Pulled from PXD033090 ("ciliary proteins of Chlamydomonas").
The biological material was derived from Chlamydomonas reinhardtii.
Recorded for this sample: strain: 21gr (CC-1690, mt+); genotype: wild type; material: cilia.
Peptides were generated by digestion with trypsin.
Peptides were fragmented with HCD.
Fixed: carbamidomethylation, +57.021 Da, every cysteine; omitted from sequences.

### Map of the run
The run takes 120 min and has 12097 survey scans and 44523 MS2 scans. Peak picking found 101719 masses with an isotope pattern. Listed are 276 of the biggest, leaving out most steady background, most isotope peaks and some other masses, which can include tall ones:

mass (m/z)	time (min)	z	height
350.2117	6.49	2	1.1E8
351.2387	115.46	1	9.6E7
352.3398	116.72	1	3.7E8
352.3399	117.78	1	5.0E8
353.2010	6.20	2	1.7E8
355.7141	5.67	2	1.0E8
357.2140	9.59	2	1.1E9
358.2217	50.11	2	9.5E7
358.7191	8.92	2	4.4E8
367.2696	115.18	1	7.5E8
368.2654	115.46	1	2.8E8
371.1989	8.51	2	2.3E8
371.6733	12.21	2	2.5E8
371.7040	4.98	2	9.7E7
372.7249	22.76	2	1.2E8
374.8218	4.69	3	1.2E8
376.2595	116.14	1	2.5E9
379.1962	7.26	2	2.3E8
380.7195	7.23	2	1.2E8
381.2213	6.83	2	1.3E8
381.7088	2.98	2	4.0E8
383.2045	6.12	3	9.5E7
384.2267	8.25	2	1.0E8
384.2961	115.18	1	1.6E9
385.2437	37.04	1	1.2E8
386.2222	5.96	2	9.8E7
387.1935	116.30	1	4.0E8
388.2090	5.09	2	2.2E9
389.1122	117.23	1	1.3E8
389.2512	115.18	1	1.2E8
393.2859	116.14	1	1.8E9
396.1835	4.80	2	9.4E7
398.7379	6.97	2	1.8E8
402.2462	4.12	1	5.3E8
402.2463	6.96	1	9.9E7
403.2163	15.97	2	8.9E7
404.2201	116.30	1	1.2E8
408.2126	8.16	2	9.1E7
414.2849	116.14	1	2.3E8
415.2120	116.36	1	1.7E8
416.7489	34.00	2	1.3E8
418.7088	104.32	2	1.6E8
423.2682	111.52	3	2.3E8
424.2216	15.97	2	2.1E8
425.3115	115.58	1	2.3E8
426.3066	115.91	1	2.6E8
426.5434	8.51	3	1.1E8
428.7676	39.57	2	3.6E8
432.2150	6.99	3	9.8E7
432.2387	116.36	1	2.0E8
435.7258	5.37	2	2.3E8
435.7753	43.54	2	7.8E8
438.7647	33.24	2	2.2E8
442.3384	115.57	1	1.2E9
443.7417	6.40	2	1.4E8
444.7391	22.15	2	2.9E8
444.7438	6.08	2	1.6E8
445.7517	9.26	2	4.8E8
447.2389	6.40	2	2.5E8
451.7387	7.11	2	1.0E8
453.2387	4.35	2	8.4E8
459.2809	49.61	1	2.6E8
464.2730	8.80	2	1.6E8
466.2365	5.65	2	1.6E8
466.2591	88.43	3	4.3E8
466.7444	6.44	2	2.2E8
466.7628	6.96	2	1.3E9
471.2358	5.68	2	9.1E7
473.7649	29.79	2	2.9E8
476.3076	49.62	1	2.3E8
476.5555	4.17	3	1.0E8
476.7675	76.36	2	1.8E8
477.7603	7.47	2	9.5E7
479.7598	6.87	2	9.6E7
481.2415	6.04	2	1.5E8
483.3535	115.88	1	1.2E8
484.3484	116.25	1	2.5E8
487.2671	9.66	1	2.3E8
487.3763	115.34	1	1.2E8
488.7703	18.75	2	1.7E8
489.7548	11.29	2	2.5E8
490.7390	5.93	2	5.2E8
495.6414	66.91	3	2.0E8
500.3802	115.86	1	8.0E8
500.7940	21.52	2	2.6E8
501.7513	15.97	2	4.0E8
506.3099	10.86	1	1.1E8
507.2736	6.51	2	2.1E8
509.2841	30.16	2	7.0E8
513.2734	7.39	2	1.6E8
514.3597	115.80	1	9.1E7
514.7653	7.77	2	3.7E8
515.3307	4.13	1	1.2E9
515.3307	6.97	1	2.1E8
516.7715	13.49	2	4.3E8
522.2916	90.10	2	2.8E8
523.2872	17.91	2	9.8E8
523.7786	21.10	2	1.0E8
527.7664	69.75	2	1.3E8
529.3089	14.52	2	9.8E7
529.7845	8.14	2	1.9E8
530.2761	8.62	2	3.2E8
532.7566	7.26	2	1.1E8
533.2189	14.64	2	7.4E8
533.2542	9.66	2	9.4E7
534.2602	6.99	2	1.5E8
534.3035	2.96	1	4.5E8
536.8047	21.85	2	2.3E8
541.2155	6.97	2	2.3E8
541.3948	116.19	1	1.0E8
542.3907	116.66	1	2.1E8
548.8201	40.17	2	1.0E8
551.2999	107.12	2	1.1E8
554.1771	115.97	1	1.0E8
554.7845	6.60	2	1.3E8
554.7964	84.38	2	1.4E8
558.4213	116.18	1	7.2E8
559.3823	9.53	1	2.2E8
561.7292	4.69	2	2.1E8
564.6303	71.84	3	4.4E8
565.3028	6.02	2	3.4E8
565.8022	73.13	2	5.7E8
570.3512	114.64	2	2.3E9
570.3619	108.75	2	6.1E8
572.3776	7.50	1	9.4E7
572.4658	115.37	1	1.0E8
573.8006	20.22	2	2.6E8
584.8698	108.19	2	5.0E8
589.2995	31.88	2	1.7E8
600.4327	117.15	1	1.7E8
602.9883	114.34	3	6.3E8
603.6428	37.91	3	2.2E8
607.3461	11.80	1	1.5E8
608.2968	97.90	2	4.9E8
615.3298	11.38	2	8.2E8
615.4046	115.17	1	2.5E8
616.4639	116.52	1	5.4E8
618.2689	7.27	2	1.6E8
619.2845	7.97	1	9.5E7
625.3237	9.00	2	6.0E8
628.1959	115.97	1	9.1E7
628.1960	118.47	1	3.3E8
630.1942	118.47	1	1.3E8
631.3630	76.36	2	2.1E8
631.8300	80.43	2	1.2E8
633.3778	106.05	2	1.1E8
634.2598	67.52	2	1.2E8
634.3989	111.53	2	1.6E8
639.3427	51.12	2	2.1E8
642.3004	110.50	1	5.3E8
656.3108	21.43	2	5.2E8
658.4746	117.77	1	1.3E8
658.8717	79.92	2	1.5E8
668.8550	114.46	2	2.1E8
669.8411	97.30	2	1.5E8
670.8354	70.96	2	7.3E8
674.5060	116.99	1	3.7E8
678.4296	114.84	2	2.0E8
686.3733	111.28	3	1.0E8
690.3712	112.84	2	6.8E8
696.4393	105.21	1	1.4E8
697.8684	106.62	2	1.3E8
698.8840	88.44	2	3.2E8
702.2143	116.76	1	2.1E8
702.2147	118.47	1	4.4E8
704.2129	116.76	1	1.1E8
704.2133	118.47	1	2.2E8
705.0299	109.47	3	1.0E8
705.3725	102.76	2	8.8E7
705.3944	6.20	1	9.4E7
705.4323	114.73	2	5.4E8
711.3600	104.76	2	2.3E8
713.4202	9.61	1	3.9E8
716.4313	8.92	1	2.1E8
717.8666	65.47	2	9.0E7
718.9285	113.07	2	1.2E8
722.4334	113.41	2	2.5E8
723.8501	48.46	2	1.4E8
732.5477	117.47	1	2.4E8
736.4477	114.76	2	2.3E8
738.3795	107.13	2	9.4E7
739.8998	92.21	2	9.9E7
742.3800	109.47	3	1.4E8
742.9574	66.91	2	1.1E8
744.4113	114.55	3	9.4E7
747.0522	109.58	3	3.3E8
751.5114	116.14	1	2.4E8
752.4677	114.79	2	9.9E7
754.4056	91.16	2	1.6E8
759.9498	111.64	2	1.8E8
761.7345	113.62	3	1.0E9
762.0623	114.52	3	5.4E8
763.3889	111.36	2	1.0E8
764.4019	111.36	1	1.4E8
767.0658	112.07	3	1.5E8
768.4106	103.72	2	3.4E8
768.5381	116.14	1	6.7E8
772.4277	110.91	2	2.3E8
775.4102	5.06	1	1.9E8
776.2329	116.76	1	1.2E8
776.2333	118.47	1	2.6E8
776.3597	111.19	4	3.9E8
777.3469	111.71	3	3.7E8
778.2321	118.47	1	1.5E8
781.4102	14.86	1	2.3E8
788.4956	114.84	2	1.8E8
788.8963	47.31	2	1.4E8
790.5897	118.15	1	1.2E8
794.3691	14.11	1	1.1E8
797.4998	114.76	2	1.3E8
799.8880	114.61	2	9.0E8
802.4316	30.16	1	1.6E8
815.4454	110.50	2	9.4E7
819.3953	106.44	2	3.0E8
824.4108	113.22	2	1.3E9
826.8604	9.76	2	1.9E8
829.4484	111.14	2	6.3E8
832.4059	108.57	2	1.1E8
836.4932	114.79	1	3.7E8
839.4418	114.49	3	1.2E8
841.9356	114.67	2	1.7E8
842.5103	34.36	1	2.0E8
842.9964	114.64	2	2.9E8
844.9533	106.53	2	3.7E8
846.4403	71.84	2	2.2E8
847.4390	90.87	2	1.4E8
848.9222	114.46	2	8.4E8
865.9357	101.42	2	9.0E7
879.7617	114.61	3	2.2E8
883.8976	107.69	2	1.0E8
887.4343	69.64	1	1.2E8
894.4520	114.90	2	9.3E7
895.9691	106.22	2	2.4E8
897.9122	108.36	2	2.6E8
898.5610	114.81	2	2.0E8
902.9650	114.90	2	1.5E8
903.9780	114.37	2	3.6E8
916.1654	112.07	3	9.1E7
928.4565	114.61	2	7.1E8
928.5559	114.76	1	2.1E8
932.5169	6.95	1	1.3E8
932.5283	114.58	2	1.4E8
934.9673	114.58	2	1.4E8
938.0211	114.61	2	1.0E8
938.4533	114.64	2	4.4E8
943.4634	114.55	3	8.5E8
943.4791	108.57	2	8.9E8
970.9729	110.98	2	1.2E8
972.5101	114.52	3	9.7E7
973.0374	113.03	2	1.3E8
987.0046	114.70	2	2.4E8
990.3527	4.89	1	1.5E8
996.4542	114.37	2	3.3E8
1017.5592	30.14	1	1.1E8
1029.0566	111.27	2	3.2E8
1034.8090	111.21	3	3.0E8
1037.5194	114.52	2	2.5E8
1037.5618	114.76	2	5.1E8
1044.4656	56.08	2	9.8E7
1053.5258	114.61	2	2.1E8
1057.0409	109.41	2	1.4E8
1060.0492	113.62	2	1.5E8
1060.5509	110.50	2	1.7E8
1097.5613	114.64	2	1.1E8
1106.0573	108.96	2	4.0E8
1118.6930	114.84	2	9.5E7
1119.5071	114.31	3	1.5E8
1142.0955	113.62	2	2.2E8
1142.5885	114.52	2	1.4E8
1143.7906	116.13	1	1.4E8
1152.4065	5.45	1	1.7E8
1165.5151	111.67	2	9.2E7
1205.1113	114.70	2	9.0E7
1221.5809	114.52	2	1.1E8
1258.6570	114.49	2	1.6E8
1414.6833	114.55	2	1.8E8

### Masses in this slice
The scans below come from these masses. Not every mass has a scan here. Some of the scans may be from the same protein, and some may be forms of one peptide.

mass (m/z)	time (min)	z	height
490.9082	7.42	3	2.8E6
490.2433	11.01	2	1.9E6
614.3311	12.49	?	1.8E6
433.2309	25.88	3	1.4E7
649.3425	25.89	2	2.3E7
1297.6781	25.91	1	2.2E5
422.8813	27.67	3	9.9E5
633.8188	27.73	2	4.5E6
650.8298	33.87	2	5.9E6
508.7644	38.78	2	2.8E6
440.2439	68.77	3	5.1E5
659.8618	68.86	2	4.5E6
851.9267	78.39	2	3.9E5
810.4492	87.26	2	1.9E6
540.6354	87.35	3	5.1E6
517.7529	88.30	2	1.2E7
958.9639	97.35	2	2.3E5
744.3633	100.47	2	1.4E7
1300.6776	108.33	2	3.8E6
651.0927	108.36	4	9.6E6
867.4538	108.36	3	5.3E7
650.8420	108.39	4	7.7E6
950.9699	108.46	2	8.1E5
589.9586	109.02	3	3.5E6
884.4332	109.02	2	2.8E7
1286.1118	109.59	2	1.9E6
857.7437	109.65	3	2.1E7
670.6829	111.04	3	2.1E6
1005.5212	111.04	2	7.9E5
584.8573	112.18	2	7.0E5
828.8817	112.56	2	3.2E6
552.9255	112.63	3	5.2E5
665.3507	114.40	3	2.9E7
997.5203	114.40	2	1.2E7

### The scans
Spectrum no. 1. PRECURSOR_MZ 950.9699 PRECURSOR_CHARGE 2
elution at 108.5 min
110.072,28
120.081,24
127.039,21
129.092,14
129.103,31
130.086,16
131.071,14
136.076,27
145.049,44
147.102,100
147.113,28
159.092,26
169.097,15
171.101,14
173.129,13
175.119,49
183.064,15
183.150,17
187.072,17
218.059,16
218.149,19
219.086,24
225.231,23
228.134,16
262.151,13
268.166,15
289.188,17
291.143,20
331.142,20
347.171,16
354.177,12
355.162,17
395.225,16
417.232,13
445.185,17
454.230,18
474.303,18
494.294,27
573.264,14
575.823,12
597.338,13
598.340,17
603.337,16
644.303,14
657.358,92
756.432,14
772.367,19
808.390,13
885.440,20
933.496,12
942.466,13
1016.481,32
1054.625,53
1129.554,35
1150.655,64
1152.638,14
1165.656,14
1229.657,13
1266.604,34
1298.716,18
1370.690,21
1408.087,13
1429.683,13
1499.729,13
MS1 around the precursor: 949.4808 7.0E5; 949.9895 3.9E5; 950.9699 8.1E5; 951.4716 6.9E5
Best hit: EGVSVYHLMLQAGPEDR, 0.99
Protein: Flagellar associated protein (CHLRE_14g614850v5, A0A2K3CXH6)
Fragment assignments: 175.119 (y1), 1129.554 (b10), 1266.604 (y11), 1016.481 (b9), 110.072 (immonium H), 136.076 (immonium Y), 885.440 (b8), 772.367 (b7), 454.230 (b5-18), 355.162 (b4-18), 187.072 (b2), 573.264 (y5), 644.303 (y6), 808.390 (y14(2+)), 942.466 (p-17(2+)), 1429.683 (y12), 354.177 (internal QAGP)

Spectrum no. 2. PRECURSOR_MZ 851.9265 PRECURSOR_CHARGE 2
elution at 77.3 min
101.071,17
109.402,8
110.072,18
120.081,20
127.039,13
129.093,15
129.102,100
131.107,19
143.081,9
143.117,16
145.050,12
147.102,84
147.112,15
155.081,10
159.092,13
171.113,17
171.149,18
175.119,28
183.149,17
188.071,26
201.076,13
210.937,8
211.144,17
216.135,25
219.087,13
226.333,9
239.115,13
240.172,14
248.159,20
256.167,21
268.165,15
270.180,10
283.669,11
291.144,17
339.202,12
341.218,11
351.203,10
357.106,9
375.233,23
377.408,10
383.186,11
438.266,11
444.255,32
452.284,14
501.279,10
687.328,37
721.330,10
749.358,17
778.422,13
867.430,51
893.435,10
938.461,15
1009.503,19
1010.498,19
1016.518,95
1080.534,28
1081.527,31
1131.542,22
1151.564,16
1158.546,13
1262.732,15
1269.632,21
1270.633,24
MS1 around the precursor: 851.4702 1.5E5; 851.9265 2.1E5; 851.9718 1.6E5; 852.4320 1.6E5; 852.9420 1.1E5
Best hit: SKGGELDPAVCVDSLR, 0.90
Protein: Flagellar associated protein (CHLRE_14g614850v5, A0A2K3CXH6)
Fragment assignments: 1016.518 (y9), 687.328 (b7), 175.119 (y1), 216.135 (b2), 375.233 (y3), 1131.542 (y10), 749.358 (y6)
Apparently also in the isolation window: VALGPLAAAAPGEAGHTAK (2+, m/z 851.47): 147.112 (y1), 171.113 (b2), 341.218 (b4), 438.266 (b5), 867.430 (y9), 938.461 (y10), 1009.503 (y11), 1080.534 (y12)

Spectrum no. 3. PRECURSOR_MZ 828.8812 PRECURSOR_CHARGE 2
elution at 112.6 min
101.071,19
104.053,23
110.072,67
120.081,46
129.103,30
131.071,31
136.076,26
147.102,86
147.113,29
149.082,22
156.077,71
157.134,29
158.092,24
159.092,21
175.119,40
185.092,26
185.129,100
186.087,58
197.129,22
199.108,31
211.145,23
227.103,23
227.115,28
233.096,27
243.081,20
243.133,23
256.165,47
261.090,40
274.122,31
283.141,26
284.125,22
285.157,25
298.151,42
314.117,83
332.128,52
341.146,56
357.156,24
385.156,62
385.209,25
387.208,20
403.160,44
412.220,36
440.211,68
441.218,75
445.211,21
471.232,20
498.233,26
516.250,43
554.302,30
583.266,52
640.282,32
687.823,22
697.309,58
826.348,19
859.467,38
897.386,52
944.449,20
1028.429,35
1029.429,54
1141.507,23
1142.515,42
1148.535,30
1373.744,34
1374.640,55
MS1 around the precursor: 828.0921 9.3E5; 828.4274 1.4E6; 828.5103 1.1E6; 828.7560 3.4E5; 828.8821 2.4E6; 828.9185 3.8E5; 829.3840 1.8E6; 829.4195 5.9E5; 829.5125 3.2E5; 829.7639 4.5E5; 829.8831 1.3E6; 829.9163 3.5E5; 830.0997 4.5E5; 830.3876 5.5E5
Best hit: EMAALLMAEGGPGMAAH, 0.99
Protein: Flagellar associated protein (CHLRE_14g614850v5, A0A2K3CXH6)
Fragment assignments: 314.117 (b3-18), 156.077 (y1), 110.072 (immonium H), 385.156 (b4-18), 697.309 (y8), 341.146 (internal EGGP), 583.266 (y6), 897.386 (y10), 332.128 (b3), 256.165 (internal AAL), 403.160 (b4), 516.250 (b5), 298.151 (y3), 261.090 (b2), 1028.429 (y11), 640.282 (y7), 274.122 (internal MAA), 227.115 (y2), 233.096 (a2), 498.233 (b5-18), 357.156 (internal PGMA), 104.053 (immonium M), 1141.507 (y12), 445.211 (internal LMAE), 387.208 (internal MAAL), 243.081 (b2-18), 826.348 (y9)

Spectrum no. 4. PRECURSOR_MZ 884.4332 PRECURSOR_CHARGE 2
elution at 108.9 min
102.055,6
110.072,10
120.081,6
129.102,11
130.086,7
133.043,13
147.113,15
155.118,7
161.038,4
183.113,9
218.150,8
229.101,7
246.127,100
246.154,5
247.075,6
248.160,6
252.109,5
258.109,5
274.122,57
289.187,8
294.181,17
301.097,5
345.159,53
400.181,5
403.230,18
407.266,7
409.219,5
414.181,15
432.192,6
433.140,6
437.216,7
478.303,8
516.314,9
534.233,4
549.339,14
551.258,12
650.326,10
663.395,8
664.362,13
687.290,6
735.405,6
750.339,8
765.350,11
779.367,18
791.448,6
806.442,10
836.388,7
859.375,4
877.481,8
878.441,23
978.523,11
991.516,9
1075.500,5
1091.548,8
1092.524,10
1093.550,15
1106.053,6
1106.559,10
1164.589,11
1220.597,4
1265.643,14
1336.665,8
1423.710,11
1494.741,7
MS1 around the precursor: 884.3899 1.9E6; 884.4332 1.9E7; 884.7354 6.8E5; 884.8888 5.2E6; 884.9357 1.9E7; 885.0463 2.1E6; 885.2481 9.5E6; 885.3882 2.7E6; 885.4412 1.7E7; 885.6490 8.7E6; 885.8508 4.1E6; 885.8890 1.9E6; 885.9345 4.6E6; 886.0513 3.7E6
Best hit: CLASATADTAAADAAIFK, 0.99
Protein: Flagellar associated protein (CHLRE_14g614850v5, A0A2K3CXH6)
Fragment assignments: 246.127 (a2), 274.122 (b2), 345.159 (b3), 294.181 (y2), 147.113 (y1), 1093.550 (y11), 414.181 (b4-18), 1265.643 (y13), 549.339 (y5), 664.362 (y6), 133.043 (a1), 129.102 (y1-18), 1164.589 (y12), 1423.710 (y15), 978.523 (y10), 806.442 (y8), 1336.665 (y14), 877.481 (y9), 478.303 (y4), 1494.741 (y16), 407.266 (y3), 130.086 (y1-17), 735.405 (y7), 432.192 (b4), 120.081 (immonium F), 258.109 (internal AAD)

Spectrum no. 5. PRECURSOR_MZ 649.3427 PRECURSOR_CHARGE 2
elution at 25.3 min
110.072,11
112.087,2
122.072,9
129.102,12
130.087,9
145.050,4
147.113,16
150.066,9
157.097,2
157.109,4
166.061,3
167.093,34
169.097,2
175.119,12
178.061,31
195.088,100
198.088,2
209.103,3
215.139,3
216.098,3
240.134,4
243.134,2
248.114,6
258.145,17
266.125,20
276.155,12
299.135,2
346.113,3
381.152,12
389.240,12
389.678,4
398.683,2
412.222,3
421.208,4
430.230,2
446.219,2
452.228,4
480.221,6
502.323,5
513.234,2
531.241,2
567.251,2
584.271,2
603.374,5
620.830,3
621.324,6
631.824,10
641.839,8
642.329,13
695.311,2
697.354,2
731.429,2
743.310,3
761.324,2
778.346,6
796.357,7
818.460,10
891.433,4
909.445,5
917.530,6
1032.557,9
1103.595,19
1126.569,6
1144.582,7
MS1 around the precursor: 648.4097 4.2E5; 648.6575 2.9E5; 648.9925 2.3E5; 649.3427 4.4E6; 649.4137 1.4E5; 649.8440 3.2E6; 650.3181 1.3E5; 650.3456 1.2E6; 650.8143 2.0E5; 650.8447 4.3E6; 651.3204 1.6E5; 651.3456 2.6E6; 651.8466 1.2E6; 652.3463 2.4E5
Best hit: GHADVSQTLLEK, 0.99
Protein: Flagellar associated protein (CHLRE_14g614850v5, A0A2K3CXH6)
Fragment assignments: 195.088 (b2), 167.093 (a2), 266.125 (b3), 1103.595 (y10), 258.145 (y2-18), 147.113 (y1), 381.152 (b4), 389.240 (y3), 276.155 (y2), 129.102 (y1-18), 110.072 (immonium H), 818.460 (y7), 130.087 (y1-17), 1032.557 (y9), 796.357 (b8), 480.221 (b5), 248.114 (b3-18), 917.530 (y8), 778.346 (b8-18), 502.323 (y4), 603.374 (y5), 909.445 (b9), 389.678 (b8-18(2+)), 452.228 (a5), 891.433 (b9-18), 620.830 (y11(2+)), 215.139 (internal TL), 209.103 (internal HA), 216.098 (internal SQ), 243.134 (internal LE), 731.429 (y6), 567.251 (b6), 695.311 (b7), 198.088 (internal SQ-18), 398.683 (b8(2+)), 446.219 (b9-18(2+)), 430.230 (internal SQTL)

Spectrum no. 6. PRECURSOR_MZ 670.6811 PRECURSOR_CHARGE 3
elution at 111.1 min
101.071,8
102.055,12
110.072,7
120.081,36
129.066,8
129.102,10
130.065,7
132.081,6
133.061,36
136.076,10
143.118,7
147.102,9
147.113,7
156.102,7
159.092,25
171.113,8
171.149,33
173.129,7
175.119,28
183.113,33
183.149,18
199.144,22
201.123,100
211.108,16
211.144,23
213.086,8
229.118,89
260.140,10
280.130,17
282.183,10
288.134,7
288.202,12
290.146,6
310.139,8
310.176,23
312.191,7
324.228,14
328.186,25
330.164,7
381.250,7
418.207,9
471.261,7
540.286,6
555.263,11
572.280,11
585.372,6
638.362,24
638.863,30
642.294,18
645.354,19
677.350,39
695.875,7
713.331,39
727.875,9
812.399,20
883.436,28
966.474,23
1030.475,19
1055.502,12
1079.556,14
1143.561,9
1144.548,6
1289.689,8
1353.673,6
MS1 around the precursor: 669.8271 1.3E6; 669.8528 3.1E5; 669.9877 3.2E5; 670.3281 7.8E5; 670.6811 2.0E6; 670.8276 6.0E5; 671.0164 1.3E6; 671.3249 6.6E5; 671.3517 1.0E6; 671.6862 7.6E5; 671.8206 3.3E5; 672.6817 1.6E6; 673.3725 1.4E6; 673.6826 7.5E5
Best hit: EVVVETPLLM[Oxidation]AVASHQDR, 0.99
Protein: Flagellar associated protein (CHLRE_14g614850v5, A0A2K3CXH6)
Fragment assignments: 201.123 (a2), 229.118 (b2), 677.350 (y12(2+)), 713.331 (y6), 171.149 (internal VV-28), 175.119 (y1), 883.436 (y8), 328.186 (b3), 310.176 (b3-18), 211.144 (internal PL), 966.474 (y9-64), 199.144 (internal VV), 812.399 (y7), 1030.475 (y9), 645.354 (y12-64(2+)), 642.294 (y5), 183.149 (internal PL-28), 211.108 (b2-18), 324.228 (internal PLL), 1079.556 (y10-64), 102.055 (a1), 555.263 (y4), 572.280 (y10(2+)), 727.875 (y13(2+)), 1143.561 (y10), 418.207 (y3), 171.113 (internal AV), 1289.689 (y12-64), 101.071 (immonium Q), 312.191 (internal TPL), 110.072 (immonium H), 695.875 (y13-64(2+)), 143.118 (internal AV-28), 471.261 (internal PLLM[Oxidation]), 330.164 (internal VET), 290.146 (y2), 540.286 (y10-64(2+))

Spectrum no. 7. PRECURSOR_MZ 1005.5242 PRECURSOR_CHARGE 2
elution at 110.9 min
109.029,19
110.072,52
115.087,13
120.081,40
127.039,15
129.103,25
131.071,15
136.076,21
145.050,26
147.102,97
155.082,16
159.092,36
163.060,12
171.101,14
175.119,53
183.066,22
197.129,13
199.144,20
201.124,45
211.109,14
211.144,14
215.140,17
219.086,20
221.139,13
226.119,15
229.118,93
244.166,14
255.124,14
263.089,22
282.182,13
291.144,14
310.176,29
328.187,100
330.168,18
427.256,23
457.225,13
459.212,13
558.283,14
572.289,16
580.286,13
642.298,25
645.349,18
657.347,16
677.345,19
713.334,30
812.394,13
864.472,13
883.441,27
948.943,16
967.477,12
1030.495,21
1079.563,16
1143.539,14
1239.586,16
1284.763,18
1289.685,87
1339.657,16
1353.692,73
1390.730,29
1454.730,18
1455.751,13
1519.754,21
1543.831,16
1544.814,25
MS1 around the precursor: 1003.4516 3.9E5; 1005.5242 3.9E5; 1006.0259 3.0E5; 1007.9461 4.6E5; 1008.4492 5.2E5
The same neutral mass as scan 6, in a different charge state and at about the same time. The peaks in common include scan 6's y1, y5, y6, y7, y8, y10, y10(2+) and y12(2+).
Best hit: EVVVETPLLM[Oxidation]AVASHQDR, 0.99
Protein: Flagellar associated protein (CHLRE_14g614850v5, A0A2K3CXH6)
Fragment assignments: 328.187 (b3), 229.118 (b2), 1353.692 (y12), 175.119 (y1), 110.072 (immonium H), 201.124 (a2), 713.334 (y6), 310.176 (b3-18), 883.441 (y8), 642.298 (y5), 427.256 (b4), 199.144 (internal VV), 677.345 (y12(2+)), 330.168 (internal VET), 1454.730 (y13), 645.349 (y12-64(2+)), 572.289 (y10(2+)), 1079.563 (y10-64), 657.347 (b6), 211.144 (internal PL), 211.109 (b2-18), 1143.539 (y10), 812.394 (y7)

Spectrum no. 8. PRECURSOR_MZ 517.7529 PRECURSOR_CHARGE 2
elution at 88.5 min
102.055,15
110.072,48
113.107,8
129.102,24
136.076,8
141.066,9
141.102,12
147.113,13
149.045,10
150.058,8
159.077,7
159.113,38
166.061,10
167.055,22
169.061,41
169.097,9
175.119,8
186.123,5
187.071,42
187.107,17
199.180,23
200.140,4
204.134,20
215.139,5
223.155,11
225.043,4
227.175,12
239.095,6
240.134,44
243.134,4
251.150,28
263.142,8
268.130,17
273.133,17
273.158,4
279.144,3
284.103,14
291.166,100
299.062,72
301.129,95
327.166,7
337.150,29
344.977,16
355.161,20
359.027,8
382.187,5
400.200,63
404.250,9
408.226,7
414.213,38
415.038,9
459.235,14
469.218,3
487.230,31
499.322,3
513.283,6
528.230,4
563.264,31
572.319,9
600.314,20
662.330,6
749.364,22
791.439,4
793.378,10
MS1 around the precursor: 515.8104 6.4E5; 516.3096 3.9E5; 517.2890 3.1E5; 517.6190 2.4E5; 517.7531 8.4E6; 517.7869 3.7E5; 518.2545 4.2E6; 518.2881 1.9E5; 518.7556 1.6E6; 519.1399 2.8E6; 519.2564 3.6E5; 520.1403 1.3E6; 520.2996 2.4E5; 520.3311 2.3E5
Best hit: EGVSVYHLM, 0.99
Protein: Flagellar associated protein (CHLRE_14g614850v5, A0A2K3CXH6)
Fragment assignments: 400.200 (y3), 110.072 (immonium H), 187.071 (b2), 169.061 (b2-18), 414.213 (internal YHL), 487.230 (internal SVYH), 563.264 (y4), 749.364 (y6), 355.161 (b4-18), 268.130 (b3-18), 102.055 (a1), 263.142 (y2), 150.058 (y1), 136.076 (immonium Y), 159.077 (a2), 662.330 (y5), 513.283 (internal VYHL), 382.187 (y3-18)

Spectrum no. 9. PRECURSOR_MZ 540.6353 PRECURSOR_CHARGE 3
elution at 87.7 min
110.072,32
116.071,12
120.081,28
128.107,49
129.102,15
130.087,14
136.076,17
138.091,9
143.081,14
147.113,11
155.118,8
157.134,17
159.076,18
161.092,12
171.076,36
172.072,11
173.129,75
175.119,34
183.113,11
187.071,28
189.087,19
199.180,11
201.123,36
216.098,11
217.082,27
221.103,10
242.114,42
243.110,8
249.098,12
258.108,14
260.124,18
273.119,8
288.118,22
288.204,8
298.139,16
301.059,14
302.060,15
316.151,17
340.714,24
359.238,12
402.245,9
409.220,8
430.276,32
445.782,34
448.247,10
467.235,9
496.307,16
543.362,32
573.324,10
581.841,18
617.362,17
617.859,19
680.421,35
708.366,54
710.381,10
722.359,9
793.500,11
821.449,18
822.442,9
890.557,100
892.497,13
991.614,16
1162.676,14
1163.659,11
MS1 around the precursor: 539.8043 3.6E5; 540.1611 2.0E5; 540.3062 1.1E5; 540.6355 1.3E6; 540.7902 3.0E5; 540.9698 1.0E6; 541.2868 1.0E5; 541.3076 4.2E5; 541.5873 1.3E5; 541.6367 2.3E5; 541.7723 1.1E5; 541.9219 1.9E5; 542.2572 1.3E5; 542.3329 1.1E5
Best hit: VTDAAGNTPLHLAALR, 0.99
Protein: Flagellar associated protein (CHLRE_14g614850v5, A0A2K3CXH6)
Fragment assignments: 890.557 (y8), 173.129 (a2), 201.123 (b2), 680.421 (y6), 445.782 (y8(2+)), 175.119 (y1), 110.072 (immonium H), 430.276 (y4), 543.362 (y5), 187.071 (internal DA), 217.082 (internal TD), 340.714 (y6(2+)), 288.118 (internal TDA), 617.859 (y12(2+) M+1), 189.087 (internal TD-28), 581.841 (y11(2+)), 159.076 (internal DA-28), 316.151 (b3), 617.362 (y12(2+)), 496.307 (y9(2+)), 991.614 (y9), 298.139 (b3-18), 258.108 (internal DAA), 1162.676 (y11), 143.081 (internal AA), 359.238 (y3), 183.113 (b2-18), 172.072 (internal GN), 216.098 (internal NT), 793.500 (y7), 710.381 (y14(2+)), 573.324 (y11-17(2+)), 273.119 (internal GNT), 243.110 (internal AGN), 288.204 (y2)

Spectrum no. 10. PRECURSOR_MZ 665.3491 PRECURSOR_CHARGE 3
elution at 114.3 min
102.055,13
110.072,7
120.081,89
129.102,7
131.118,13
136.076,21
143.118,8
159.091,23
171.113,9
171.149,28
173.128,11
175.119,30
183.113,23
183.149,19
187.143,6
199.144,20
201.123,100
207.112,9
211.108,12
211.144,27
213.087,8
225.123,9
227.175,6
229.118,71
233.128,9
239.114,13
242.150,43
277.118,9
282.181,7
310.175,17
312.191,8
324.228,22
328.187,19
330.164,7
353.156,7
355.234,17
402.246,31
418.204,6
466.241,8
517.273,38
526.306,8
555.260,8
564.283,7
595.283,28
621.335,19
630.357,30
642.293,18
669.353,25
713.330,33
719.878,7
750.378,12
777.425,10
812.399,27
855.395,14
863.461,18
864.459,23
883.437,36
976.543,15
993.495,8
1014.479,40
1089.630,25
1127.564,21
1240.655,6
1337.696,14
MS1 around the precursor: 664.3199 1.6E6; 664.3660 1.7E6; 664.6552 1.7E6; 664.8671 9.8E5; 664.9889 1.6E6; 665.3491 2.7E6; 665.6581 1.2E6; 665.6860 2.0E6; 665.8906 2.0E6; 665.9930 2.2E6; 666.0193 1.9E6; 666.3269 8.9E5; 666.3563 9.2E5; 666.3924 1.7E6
Against scan 6, the neutral mass is about 16.00 Da lighter. Recurring here: that scan's b3, y1, y3, y4, y5, y6, y7 and y8. Moved by the same mass, divided by the ion's charge: scan 6's y9 to 1014.479, y10 to 1127.564, y10(2+) to 564.283, y12(2+) to 669.353, y13(2+) to 719.878.
Best hit: EVVVETPLLMAVASHQDR, 0.99
Protein: Flagellar associated protein (CHLRE_14g614850v5, A0A2K3CXH6)
Fragment assignments: 201.123 (a2), 229.118 (b2), 242.150 (internal AVA), 1014.479 (y9), 883.437 (y8), 713.330 (y6), 175.119 (y1), 171.149 (internal VV-28), 211.144 (internal PL), 812.399 (y7), 669.353 (y12(2+)), 324.228 (internal PLL), 1127.564 (y10), 199.144 (internal VV), 328.187 (b3), 183.149 (internal PL-28), 642.293 (y5), 310.175 (b3-18), 1337.696 (y12), 102.055 (a1), 211.108 (b2-18), 171.113 (internal AV), 312.191 (internal TPL), 526.306 (internal PLLMA), 555.260 (y4), 143.118 (internal AV-28), 719.878 (y13(2+)), 330.164 (internal VET), 353.156 (internal SHQ), 564.283 (y10(2+)), 110.072 (immonium H), 418.204 (y3), 227.175 (internal LL), 1240.655 (y11)

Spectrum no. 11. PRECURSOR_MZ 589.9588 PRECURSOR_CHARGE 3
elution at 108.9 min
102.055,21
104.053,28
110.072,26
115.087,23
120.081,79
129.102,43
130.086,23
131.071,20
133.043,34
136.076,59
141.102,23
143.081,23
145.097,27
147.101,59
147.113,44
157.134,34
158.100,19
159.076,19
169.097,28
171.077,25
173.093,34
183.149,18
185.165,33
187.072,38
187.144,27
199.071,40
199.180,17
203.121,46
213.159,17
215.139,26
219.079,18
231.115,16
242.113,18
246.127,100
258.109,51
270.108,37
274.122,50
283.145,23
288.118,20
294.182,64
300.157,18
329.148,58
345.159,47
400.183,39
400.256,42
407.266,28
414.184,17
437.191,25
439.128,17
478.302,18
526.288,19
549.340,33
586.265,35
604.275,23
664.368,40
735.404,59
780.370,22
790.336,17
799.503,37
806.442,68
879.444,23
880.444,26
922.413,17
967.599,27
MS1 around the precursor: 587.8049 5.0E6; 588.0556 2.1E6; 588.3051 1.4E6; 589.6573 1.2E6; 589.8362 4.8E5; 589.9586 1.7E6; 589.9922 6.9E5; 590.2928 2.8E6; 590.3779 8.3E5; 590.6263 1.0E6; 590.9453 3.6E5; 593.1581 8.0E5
The same neutral mass as scan 4, in a different charge state and at about the same time. Recurring here: scan 4's y1, y2, y3, y4, y5, y6, y7 and y8.
Best hit: CLASATADTAAADAAIFK, 0.99
Protein: Flagellar associated protein (CHLRE_14g614850v5, A0A2K3CXH6)
Fragment assignments: 246.127 (a2), 120.081 (immonium F), 806.442 (y8), 294.182 (y2), 735.404 (y7), 329.148 (internal AAAD), 258.109 (internal AAD), 274.122 (b2), 345.159 (b3), 147.113 (y1), 129.102 (y1-18), 664.368 (y6), 270.108 (internal TAD-18), 586.265 (b6-18), 133.043 (a1), 549.340 (y5), 407.266 (y3), 130.086 (y1-17), 604.275 (b6), 288.118 (internal TAD), 478.302 (y4), 790.336 (b8), 414.184 (b4-18)

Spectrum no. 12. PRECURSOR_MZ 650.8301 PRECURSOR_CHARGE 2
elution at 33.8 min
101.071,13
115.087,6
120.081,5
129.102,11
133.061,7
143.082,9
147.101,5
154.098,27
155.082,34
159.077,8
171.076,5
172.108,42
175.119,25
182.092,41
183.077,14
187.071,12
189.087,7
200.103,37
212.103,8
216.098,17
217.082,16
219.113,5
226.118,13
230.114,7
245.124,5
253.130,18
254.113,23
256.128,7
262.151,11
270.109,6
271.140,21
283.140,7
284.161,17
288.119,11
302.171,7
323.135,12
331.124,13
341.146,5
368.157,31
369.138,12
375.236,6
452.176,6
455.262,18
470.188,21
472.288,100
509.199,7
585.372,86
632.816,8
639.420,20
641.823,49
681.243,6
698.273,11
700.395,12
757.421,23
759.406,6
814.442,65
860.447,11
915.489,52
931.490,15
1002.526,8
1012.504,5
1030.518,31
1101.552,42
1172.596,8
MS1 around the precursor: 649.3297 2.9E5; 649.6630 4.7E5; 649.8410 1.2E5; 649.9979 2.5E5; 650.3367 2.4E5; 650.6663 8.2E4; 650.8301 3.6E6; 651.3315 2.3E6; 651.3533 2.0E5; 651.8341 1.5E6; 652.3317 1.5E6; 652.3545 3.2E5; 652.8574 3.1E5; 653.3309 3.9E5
Best hit: QAADTGGDIPLSR, 0.99
Protein: Flagellar associated protein (CHLRE_14g614850v5, A0A2K3CXH6)
Fragment assignments: 472.288 (y4), 585.372 (y5), 814.442 (y8), 915.489 (y9), 641.823 (p-18(2+)), 1101.552 (y11), 172.108 (a2), 182.092 (b2-18), 200.103 (b2), 368.157 (b4-18), 1030.518 (y10), 175.119 (y1), 254.113 (b3-17), 757.421 (y7), 271.140 (b3), 470.188 (b5-17), 455.262 (y4-17), 253.130 (b3-18), 216.098 (internal TGG), 217.082 (internal DT), 183.077 (b2-17), 101.071 (a1), 331.124 (internal DTGG), 369.138 (b4-17), 187.071 (internal AD), 700.395 (y6), 288.119 (internal ADT), 262.151 (y2), 698.273 (b8-18), 143.082 (internal AA), 1172.596 (y12), 159.077 (internal TG), 189.087 (internal DT-28), 375.236 (y3), 270.109 (internal ADT-18), 115.087 (internal AA-28), 245.124 (y2-17), 1012.504 (y10-18)

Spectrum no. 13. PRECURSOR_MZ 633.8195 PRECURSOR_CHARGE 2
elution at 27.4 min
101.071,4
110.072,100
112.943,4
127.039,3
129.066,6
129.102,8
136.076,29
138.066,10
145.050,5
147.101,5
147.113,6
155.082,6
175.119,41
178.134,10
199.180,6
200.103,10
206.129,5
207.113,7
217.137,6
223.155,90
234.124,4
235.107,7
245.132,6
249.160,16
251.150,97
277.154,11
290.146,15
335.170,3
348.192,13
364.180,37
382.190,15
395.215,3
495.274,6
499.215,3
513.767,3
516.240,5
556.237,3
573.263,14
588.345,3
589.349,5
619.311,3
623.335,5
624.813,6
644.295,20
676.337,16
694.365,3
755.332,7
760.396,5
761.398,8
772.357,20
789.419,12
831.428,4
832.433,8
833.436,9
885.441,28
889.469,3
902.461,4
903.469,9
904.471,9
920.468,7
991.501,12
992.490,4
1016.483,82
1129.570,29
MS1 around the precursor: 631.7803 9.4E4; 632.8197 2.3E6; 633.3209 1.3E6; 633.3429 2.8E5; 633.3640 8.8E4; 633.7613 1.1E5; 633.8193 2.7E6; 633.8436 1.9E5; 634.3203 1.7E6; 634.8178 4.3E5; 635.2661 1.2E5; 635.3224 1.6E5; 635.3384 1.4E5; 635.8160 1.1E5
Relative to scan 1, this peptide measures about 634.30 Da lighter. Recurring here: that scan's y1, y5 and y6. Shifted by that mass: scan 1's b9 to 382.190 (b3 here).
Best hit: HLMLQAGPEDR, 0.99
Protein: Flagellar associated protein (CHLRE_14g614850v5, A0A2K3CXH6)
Fragment assignments: 110.072 (immonium H), 251.150 (b2), 223.155 (a2), 1016.483 (y9), 175.119 (y1), 364.180 (b3-18), 1129.570 (y10), 885.441 (y8), 644.295 (y6), 772.357 (y7), 382.190 (b3), 290.146 (y2), 573.263 (y5), 200.103 (internal QA), 755.332 (y7-17), 217.137 (internal LM-28), 245.132 (internal LM), 155.082 (internal GP), 624.813 (p-18(2+)), 129.066 (internal AG), 495.274 (b4), 516.240 (y4), 623.335 (b5), 101.071 (immonium Q), 499.215 (y4-17), 694.365 (b6), 556.237 (y5-17)

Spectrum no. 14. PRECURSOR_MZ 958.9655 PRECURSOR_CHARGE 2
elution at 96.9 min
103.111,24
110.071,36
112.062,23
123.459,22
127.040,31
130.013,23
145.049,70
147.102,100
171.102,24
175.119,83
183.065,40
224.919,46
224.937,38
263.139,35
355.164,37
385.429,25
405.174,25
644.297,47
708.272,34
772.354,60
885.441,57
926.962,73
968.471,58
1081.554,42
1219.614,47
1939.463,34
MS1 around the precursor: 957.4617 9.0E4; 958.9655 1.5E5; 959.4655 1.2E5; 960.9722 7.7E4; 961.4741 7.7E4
Against scan 1, this peptide measures about 15.99 Da heavier. Recurring here: that scan's b7, b8, y1 and y6.
Best hit: EGVSVYHLM[Oxidation]LQAGPEDR, 0.90
Protein: Flagellar associated protein (CHLRE_14g614850v5, A0A2K3CXH6)
Fragment assignments: 175.119 (y1), 926.962 (p-64(2+)), 772.354 (b7), 885.441 (b8), 644.297 (y6), 355.164 (b4-18), 110.071 (immonium H)

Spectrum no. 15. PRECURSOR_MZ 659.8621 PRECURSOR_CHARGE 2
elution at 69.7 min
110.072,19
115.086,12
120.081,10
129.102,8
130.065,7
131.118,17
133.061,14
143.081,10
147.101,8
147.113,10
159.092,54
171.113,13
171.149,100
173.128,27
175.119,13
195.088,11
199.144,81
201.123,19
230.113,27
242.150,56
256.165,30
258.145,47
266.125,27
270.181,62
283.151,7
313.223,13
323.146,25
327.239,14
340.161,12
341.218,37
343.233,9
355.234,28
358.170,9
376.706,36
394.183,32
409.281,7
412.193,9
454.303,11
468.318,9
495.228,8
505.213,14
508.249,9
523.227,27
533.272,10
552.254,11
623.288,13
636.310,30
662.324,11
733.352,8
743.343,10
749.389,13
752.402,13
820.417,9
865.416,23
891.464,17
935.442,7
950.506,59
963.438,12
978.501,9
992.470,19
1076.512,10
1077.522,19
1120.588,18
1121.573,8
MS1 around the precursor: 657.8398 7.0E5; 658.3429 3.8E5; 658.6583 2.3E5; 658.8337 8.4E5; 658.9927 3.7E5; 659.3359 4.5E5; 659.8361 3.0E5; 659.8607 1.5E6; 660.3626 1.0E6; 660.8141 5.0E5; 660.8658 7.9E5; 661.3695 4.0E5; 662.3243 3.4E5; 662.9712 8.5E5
Best hit: VVAALLEAGHQPN, 0.99
Protein: Flagellar associated protein (CHLRE_14g614850v5, A0A2K3CXH6)
Fragment assignments: 171.149 (a2), 199.144 (b2), 270.181 (b3), 242.150 (internal VAA), 341.218 (b4), 394.183 (internal AGHQ), 256.165 (internal AAL), 355.234 (internal VAAL), 230.113 (y2), 266.125 (internal AGH), 323.146 (internal GHQ), 865.416 (y8), 110.072 (immonium H), 133.061 (y1), 623.288 (y6), 313.223 (a4), 340.161 (y3-18), 454.303 (b5), 552.254 (y5), 358.170 (y3), 978.501 (y9), 495.228 (y4)

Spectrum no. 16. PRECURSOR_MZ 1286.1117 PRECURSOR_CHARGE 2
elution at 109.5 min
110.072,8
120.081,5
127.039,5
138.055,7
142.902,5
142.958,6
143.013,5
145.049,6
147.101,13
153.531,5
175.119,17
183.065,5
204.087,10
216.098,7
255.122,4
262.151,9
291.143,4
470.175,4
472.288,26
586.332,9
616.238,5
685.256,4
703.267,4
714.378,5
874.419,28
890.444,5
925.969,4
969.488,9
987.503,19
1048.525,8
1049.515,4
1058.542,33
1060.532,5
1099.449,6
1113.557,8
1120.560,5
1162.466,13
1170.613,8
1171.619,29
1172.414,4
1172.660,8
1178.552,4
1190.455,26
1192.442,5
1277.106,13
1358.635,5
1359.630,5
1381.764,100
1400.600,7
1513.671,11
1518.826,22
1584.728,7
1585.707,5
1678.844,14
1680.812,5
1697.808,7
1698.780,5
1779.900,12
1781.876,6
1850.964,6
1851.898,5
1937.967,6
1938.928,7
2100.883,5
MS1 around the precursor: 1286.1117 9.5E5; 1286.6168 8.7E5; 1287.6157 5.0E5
Best hit: GASMESASATCHPLLAICQNPLSR, 0.99
Protein: Flagellar associated protein (CHLRE_14g614850v5, A0A2K3CXH6)
Fragment assignments: 1381.764 (y12), 1058.542 (y9), 1171.619 (y10), 874.419 (y7), 1190.455 (b12), 472.288 (y4), 1518.826 (y13), 987.503 (y8), 175.119 (y1), 1678.844 (y14), 1162.466 (a12), 1277.106 (p-18(2+)), 1779.900 (y15), 1513.671 (b15), 586.332 (y5), 262.151 (y2), 969.488 (y17(2+)), 1048.525 (y19(2+)), 110.072 (immonium H), 1400.600 (b14), 1697.808 (b17), 1584.728 (b16), 216.098 (b3), 1937.967 (y17), 1850.964 (y16), 714.378 (y6), 890.444 (y15(2+)), 616.238 (b7-18), 925.969 (y16(2+)), 703.267 (b8-18), 1178.552 (y21(2+))

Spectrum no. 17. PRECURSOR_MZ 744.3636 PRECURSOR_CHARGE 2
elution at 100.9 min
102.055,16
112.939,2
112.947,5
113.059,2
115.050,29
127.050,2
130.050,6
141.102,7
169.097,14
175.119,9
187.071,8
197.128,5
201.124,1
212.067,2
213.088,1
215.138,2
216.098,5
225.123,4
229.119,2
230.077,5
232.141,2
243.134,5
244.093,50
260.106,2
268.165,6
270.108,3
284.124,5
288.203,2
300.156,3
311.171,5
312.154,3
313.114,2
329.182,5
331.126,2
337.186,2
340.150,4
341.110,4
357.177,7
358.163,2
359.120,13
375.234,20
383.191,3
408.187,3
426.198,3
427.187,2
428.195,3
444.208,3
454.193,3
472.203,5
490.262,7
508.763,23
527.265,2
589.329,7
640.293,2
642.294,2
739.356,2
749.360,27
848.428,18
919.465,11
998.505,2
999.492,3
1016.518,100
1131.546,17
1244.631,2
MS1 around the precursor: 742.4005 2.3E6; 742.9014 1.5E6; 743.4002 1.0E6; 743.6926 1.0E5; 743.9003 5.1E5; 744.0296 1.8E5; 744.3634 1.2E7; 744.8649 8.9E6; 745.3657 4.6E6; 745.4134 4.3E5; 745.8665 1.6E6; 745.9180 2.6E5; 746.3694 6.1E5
Against scan 2, the neutral mass is about 215.13 Da lighter. Shared peaks include scan 2's y1, y3, y6, y9 and y10. Moved by the same mass: that scan's b7 to 472.203 (b5 here).
Best hit: GGELDPAVCVDSLR, 0.99
Protein: Flagellar associated protein (CHLRE_14g614850v5, A0A2K3CXH6)
Fragment assignments: 1016.518 (y9), 244.093 (b3), 115.050 (b2), 749.360 (y6), 508.763 (y9(2+)), 375.234 (y3), 848.428 (y7), 1131.546 (y10), 102.055 (immonium E), 169.097 (internal PA), 919.465 (y8), 175.119 (y1), 187.071 (internal GE), 141.102 (internal PA-28), 357.177 (b4), 490.262 (y4), 589.329 (y5), 268.165 (internal PAV), 472.203 (b5), 243.134 (internal EL), 284.124 (internal DPA), 329.182 (a4), 216.098 (a3), 225.123 (internal EL-18), 340.150 (internal ELD-18), 300.156 (internal GEL), 454.193 (b5-18), 428.195 (internal PAVC), 999.492 (y9-17), 383.191 (internal DPAV), 444.208 (a5), 1244.631 (y11), 229.119 (internal LD), 739.356 (b8), 640.293 (b7), 215.138 (internal EL-28), 642.294 (internal PAVCVD), 288.203 (y2), 358.163 (internal ELD), 527.265 (internal PAVCV), 260.106 (internal VC), 998.505 (y9-18), 213.088 (internal DP), 201.124 (internal SL)

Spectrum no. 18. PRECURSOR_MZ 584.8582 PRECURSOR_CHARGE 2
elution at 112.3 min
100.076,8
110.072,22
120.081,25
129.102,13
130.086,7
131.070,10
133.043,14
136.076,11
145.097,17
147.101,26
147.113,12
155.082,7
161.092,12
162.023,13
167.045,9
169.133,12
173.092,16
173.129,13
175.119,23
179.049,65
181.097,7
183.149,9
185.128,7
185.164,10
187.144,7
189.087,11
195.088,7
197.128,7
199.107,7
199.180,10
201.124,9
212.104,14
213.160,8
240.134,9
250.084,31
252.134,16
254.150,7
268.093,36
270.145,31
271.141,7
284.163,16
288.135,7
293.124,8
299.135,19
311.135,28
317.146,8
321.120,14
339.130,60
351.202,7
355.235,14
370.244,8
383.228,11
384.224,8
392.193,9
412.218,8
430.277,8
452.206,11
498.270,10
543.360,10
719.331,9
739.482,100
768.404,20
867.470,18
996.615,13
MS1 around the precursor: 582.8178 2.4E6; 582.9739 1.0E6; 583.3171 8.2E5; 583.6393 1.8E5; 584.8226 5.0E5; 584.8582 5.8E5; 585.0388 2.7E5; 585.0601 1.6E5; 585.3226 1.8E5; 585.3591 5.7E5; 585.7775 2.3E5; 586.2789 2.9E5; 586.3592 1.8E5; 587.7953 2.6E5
Best hit: ATGSLPVLAALR, 0.99
Protein: Flagellar associated protein (CHLRE_14g614850v5, A0A2K3CXH6)
Fragment assignments: 739.482 (y7), 175.119 (y1), 299.135 (b4-18), 145.097 (a2), 173.092 (b2), 212.104 (b3-18), 355.235 (internal VLAA), 996.615 (y10), 543.360 (y5), 412.218 (b5-18), 317.146 (b4), 370.244 (y7(2+)), 430.277 (y4), 155.082 (b2-18)

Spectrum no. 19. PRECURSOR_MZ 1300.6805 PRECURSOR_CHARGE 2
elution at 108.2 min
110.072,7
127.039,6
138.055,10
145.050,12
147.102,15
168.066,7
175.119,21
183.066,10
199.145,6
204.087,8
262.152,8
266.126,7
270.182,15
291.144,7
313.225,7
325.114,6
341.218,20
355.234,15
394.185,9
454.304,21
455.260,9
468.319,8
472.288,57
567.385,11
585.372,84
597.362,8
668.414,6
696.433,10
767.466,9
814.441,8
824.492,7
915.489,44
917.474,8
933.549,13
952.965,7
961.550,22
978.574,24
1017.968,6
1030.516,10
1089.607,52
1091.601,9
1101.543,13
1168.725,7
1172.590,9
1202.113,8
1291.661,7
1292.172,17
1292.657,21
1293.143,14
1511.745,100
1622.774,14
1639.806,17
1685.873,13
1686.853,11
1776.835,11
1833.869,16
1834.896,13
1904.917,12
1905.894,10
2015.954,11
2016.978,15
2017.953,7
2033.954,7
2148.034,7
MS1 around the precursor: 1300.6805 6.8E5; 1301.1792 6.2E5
Compared with scan 15, the neutral mass is about 1281.64 Da heavier. Shared peaks include that scan's b2, b3, b4 and b5. Moved by the same mass: scan 15's y2 to 1511.745 (y15 here), y3 to 1639.806 (y16 here), y5 to 1833.869 (y18 here), y6 to 1904.917 (y19 here).
Best hit: VVAALLEAGHQPNQAADTGGDIPLSR, 0.99
Protein: Flagellar associated protein (CHLRE_14g614850v5, A0A2K3CXH6)
Fragment assignments: 1511.745 (y15), 585.372 (y5), 472.288 (y4), 1089.607 (b11), 915.489 (y9), 961.550 (b10), 454.304 (b5), 175.119 (y1), 341.218 (b4), 1292.172 (p-17(2+)), 1639.806 (y16), 1833.869 (y18), 355.234 (internal VAAL), 270.182 (b3), 1622.774 (y16-17), 1101.543 (y11), 933.549 (a10), 1685.873 (b17), 1904.917 (y19), 567.385 (b6), 2015.954 (b21), 696.433 (b7), 1030.516 (y10), 394.185 (internal AGHQ), 767.466 (b8), 455.260 (y4-17), 1172.590 (y12), 814.441 (y8), 262.152 (y2), 266.126 (internal HQ), 313.225 (a4), 1291.661 (p-18(2+)), 952.965 (y19(2+)), 824.492 (b9), 110.072 (immonium H), 2033.954 (y20), 199.145 (b2)

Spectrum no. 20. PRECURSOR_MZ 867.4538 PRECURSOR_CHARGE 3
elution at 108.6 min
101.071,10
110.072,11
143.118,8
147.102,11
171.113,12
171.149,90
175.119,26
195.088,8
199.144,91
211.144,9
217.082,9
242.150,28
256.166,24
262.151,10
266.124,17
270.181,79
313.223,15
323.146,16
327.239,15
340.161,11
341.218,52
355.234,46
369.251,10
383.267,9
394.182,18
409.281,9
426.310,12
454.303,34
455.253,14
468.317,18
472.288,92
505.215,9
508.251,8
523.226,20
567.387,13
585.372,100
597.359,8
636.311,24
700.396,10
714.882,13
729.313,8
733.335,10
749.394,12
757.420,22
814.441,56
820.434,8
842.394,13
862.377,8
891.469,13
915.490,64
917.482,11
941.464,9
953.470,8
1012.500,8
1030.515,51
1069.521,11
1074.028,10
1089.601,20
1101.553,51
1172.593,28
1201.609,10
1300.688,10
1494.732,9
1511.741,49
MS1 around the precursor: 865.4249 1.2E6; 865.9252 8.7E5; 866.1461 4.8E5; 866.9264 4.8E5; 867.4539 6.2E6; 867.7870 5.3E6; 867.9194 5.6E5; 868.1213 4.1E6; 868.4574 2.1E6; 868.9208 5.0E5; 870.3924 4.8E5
The same neutral mass as scan 19, at another charge and at about the same time. Shared peaks include that scan's y4, y5, y8, y9, y10, y11, y12 and y15.
Best hit: VVAALLEAGHQPNQAADTGGDIPLSR, 0.99
Protein: Flagellar associated protein (CHLRE_14g614850v5, A0A2K3CXH6)
Fragment assignments: 585.372 (y5), 472.288 (y4), 199.144 (b2), 171.149 (a2), 270.181 (b3), 915.490 (y9), 814.441 (y8), 341.218 (b4), 1030.515 (y10), 1101.553 (y11), 1511.741 (y15), 355.234 (internal VAAL), 454.303 (b5), 242.150 (internal VAA), 1172.593 (y12), 175.119 (y1), 256.166 (internal AAL), 757.420 (y7), 1089.601 (b11), 394.182 (internal AGHQ), 266.124 (internal HQ), 323.146 (internal GHQ), 313.223 (a4), 714.882 (b14(2+)), 567.387 (b6), 426.310 (a5), 171.113 (internal VA), 110.072 (immonium H), 340.161 (internal QPN), 700.396 (y6), 262.151 (y2), 369.251 (internal AALL), 101.071 (immonium Q), 1074.028 (y21(2+)), 1201.609 (y24(2+)), 211.144 (internal IP), 217.082 (internal DT), 1012.500 (y10-18), 195.088 (internal GH), 143.118 (internal VA-28)

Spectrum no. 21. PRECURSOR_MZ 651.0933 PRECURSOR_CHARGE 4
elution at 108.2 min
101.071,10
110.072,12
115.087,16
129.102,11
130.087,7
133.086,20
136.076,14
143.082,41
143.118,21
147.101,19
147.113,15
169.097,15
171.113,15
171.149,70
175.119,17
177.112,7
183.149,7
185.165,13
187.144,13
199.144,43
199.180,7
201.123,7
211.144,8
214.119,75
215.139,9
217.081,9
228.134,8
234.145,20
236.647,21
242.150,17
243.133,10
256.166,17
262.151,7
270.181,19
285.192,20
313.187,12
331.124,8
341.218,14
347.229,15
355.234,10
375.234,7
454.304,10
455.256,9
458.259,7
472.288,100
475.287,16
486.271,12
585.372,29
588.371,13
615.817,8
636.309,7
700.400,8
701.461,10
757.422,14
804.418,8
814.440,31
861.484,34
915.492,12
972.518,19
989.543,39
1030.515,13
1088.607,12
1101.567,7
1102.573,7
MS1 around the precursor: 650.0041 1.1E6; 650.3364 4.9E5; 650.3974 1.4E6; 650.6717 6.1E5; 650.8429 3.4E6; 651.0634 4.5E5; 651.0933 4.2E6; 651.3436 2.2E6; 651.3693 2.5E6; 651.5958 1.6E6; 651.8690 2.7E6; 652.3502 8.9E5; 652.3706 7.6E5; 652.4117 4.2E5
Best hit: VVAALLEAGHQPNQAADTGGDIPLSR at M+1, 0.98
Protein: Flagellar associated protein (CHLRE_14g614850v5, A0A2K3CXH6)
Fragment assignments: 472.288 (y4), 171.149 (a2), 199.144 (b2), 814.440 (y8), 585.372 (y5), 236.647 (y4(2+)), 270.181 (b3), 175.119 (y1), 256.166 (internal AAL), 242.150 (internal VAA), 341.218 (b4), 757.422 (y7), 1030.515 (y10), 110.072 (immonium H), 915.492 (y9), 355.234 (internal VAAL), 101.071 (immonium Q), 454.304 (b5), 455.256 (y4-17), 228.134 (y4-17(2+)), 331.124 (internal DTGG), 700.400 (y6), 262.151 (y2), 375.234 (y3)

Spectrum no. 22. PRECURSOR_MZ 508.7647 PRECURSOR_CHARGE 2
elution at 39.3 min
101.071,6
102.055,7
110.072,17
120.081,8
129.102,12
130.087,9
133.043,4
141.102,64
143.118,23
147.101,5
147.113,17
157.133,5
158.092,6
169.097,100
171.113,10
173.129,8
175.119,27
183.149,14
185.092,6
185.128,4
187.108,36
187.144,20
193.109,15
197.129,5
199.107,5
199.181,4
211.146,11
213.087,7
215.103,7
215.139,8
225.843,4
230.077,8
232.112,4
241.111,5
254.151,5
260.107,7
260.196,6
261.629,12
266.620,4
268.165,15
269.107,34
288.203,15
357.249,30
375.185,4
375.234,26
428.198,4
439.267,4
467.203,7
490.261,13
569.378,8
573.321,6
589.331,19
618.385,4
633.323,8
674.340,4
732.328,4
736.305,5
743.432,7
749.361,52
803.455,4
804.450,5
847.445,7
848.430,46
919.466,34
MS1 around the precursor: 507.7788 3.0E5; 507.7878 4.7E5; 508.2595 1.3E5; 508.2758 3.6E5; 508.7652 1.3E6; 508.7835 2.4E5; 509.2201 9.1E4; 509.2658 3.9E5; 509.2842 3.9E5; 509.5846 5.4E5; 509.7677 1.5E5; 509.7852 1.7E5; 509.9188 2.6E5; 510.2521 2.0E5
Compared with scan 17, the neutral mass is about 471.20 Da lighter. Shared peaks include that scan's y1, y2, y3, y4, y5, y6, y7 and y8. Shifted by that mass: that scan's b7 to 169.097 (b2 here), b8 to 268.165 (b3 here).
Best hit: PAVCVDSLR, 0.99
Protein: Flagellar associated protein (CHLRE_14g614850v5, A0A2K3CXH6)
Fragment assignments: 169.097 (b2), 141.102 (a2), 749.361 (y6), 848.430 (y7), 187.108 (internal VD-28), 919.466 (y8), 175.119 (y1), 375.234 (y3), 143.118 (internal AV-28), 589.331 (y5), 288.203 (y2), 268.165 (b3), 490.261 (y4), 171.113 (internal AV), 260.107 (internal VC), 215.103 (internal VD), 158.092 (y1-17), 732.328 (y6-17), 232.112 (internal VC-28), 133.043 (immonium C(cam)), 375.185 (y6(2+)), 428.198 (b4)

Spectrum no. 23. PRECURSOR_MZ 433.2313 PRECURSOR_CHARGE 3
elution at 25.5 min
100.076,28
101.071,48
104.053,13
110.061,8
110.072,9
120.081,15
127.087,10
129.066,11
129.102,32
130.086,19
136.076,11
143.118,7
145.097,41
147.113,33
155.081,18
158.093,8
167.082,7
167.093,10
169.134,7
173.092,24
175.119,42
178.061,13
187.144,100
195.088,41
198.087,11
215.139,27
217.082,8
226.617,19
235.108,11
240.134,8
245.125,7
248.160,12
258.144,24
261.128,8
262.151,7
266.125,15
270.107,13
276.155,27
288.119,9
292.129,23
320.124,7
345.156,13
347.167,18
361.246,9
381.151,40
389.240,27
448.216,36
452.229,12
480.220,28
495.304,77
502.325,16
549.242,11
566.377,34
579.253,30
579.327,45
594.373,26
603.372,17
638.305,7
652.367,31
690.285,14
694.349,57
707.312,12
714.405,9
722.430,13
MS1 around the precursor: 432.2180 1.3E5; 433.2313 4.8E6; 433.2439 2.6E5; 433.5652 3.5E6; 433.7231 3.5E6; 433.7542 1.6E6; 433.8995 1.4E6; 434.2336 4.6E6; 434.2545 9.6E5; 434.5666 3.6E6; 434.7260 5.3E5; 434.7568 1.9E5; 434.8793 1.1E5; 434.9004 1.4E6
Same neutral mass as scan 5, in a different charge state and at about the same time. The peaks in common include scan 5's b3, b4, b5, y1, y2, y3, y4 and y5.
Best hit: GHADVSQTLLEK, 0.99
Protein: Flagellar associated protein (CHLRE_14g614850v5, A0A2K3CXH6)
Fragment assignments: 101.071 (immonium Q), 195.088 (b2), 381.151 (b4), 147.113 (y1), 129.102 (y1-18), 480.220 (b5), 389.240 (y3), 276.155 (y2), 258.144 (y2-18), 130.086 (y1-17), 603.372 (y5), 502.325 (y4), 266.125 (b3), 452.229 (a5), 549.242 (b6-18), 167.093 (a2), 110.072 (immonium H), 714.405 (y6-17)

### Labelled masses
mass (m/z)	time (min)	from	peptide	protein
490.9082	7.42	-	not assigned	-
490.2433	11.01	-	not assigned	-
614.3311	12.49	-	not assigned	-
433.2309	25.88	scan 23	GHADVSQTLLEK	Flagellar associated protein (A0A2K3CXH6)
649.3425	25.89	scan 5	GHADVSQTLLEK	Flagellar associated protein (A0A2K3CXH6)
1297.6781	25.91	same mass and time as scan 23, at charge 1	GHADVSQTLLEK	Flagellar associated protein (A0A2K3CXH6)
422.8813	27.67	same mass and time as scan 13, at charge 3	HLMLQAGPEDR	Flagellar associated protein (A0A2K3CXH6)
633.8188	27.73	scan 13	HLMLQAGPEDR	Flagellar associated protein (A0A2K3CXH6)
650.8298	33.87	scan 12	QAADTGGDIPLSR	Flagellar associated protein (A0A2K3CXH6)
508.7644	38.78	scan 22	PAVCVDSLR	Flagellar associated protein (A0A2K3CXH6)
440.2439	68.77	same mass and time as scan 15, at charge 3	VVAALLEAGHQPN	Flagellar associated protein (A0A2K3CXH6)
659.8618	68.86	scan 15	VVAALLEAGHQPN	Flagellar associated protein (A0A2K3CXH6)
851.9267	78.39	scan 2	SKGGELDPAVCVDSLR	Flagellar associated protein (A0A2K3CXH6)
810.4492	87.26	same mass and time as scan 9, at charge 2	VTDAAGNTPLHLAALR	Flagellar associated protein (A0A2K3CXH6)
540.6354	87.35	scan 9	VTDAAGNTPLHLAALR	Flagellar associated protein (A0A2K3CXH6)
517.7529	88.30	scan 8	EGVSVYHLM	Flagellar associated protein (A0A2K3CXH6)
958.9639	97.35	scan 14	EGVSVYHLM[Oxidation]LQAGPEDR	Flagellar associated protein (A0A2K3CXH6)
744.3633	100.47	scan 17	GGELDPAVCVDSLR	Flagellar associated protein (A0A2K3CXH6)
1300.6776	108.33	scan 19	VVAALLEAGHQPNQAADTGGDIPLSR	Flagellar associated protein (A0A2K3CXH6)
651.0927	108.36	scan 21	VVAALLEAGHQPNQAADTGGDIPLSR at M+1	Flagellar associated protein (A0A2K3CXH6)
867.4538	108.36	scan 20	VVAALLEAGHQPNQAADTGGDIPLSR	Flagellar associated protein (A0A2K3CXH6)
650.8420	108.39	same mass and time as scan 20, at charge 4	VVAALLEAGHQPNQAADTGGDIPLSR	Flagellar associated protein (A0A2K3CXH6)
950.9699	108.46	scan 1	EGVSVYHLMLQAGPEDR	Flagellar associated protein (A0A2K3CXH6)
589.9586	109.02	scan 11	CLASATADTAAADAAIFK	Flagellar associated protein (A0A2K3CXH6)
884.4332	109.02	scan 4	CLASATADTAAADAAIFK	Flagellar associated protein (A0A2K3CXH6)
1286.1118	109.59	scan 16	GASMESASATCHPLLAICQNPLSR	Flagellar associated protein (A0A2K3CXH6)
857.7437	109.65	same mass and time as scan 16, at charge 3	GASMESASATCHPLLAICQNPLSR	Flagellar associated protein (A0A2K3CXH6)
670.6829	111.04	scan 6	EVVVETPLLM[Oxidation]AVASHQDR	Flagellar associated protein (A0A2K3CXH6)
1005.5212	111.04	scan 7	EVVVETPLLM[Oxidation]AVASHQDR	Flagellar associated protein (A0A2K3CXH6)
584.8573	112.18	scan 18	ATGSLPVLAALR	Flagellar associated protein (A0A2K3CXH6)
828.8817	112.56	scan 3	EMAALLMAEGGPGMAAH	Flagellar associated protein (A0A2K3CXH6)
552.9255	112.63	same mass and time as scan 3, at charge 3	EMAALLMAEGGPGMAAH	Flagellar associated protein (A0A2K3CXH6)
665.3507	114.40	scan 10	EVVVETPLLMAVASHQDR	Flagellar associated protein (A0A2K3CXH6)
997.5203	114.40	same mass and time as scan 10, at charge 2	EVVVETPLLMAVASHQDR	Flagellar associated protein (A0A2K3CXH6)

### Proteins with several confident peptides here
- Scans 1, 2, 3, 4, 5, 6, 7, 8, 9, 10, 11, 12, 13, 14, 15, 16, 17, 18, 19, 20, 21, 22 and 23: 16 peptides of Flagellar associated protein (CHLRE_14g614850v5, A0A2K3CXH6). These scans cover residues 264-291, 305-349, 363-379, 404-465 and 471-494 of its 2057 residues.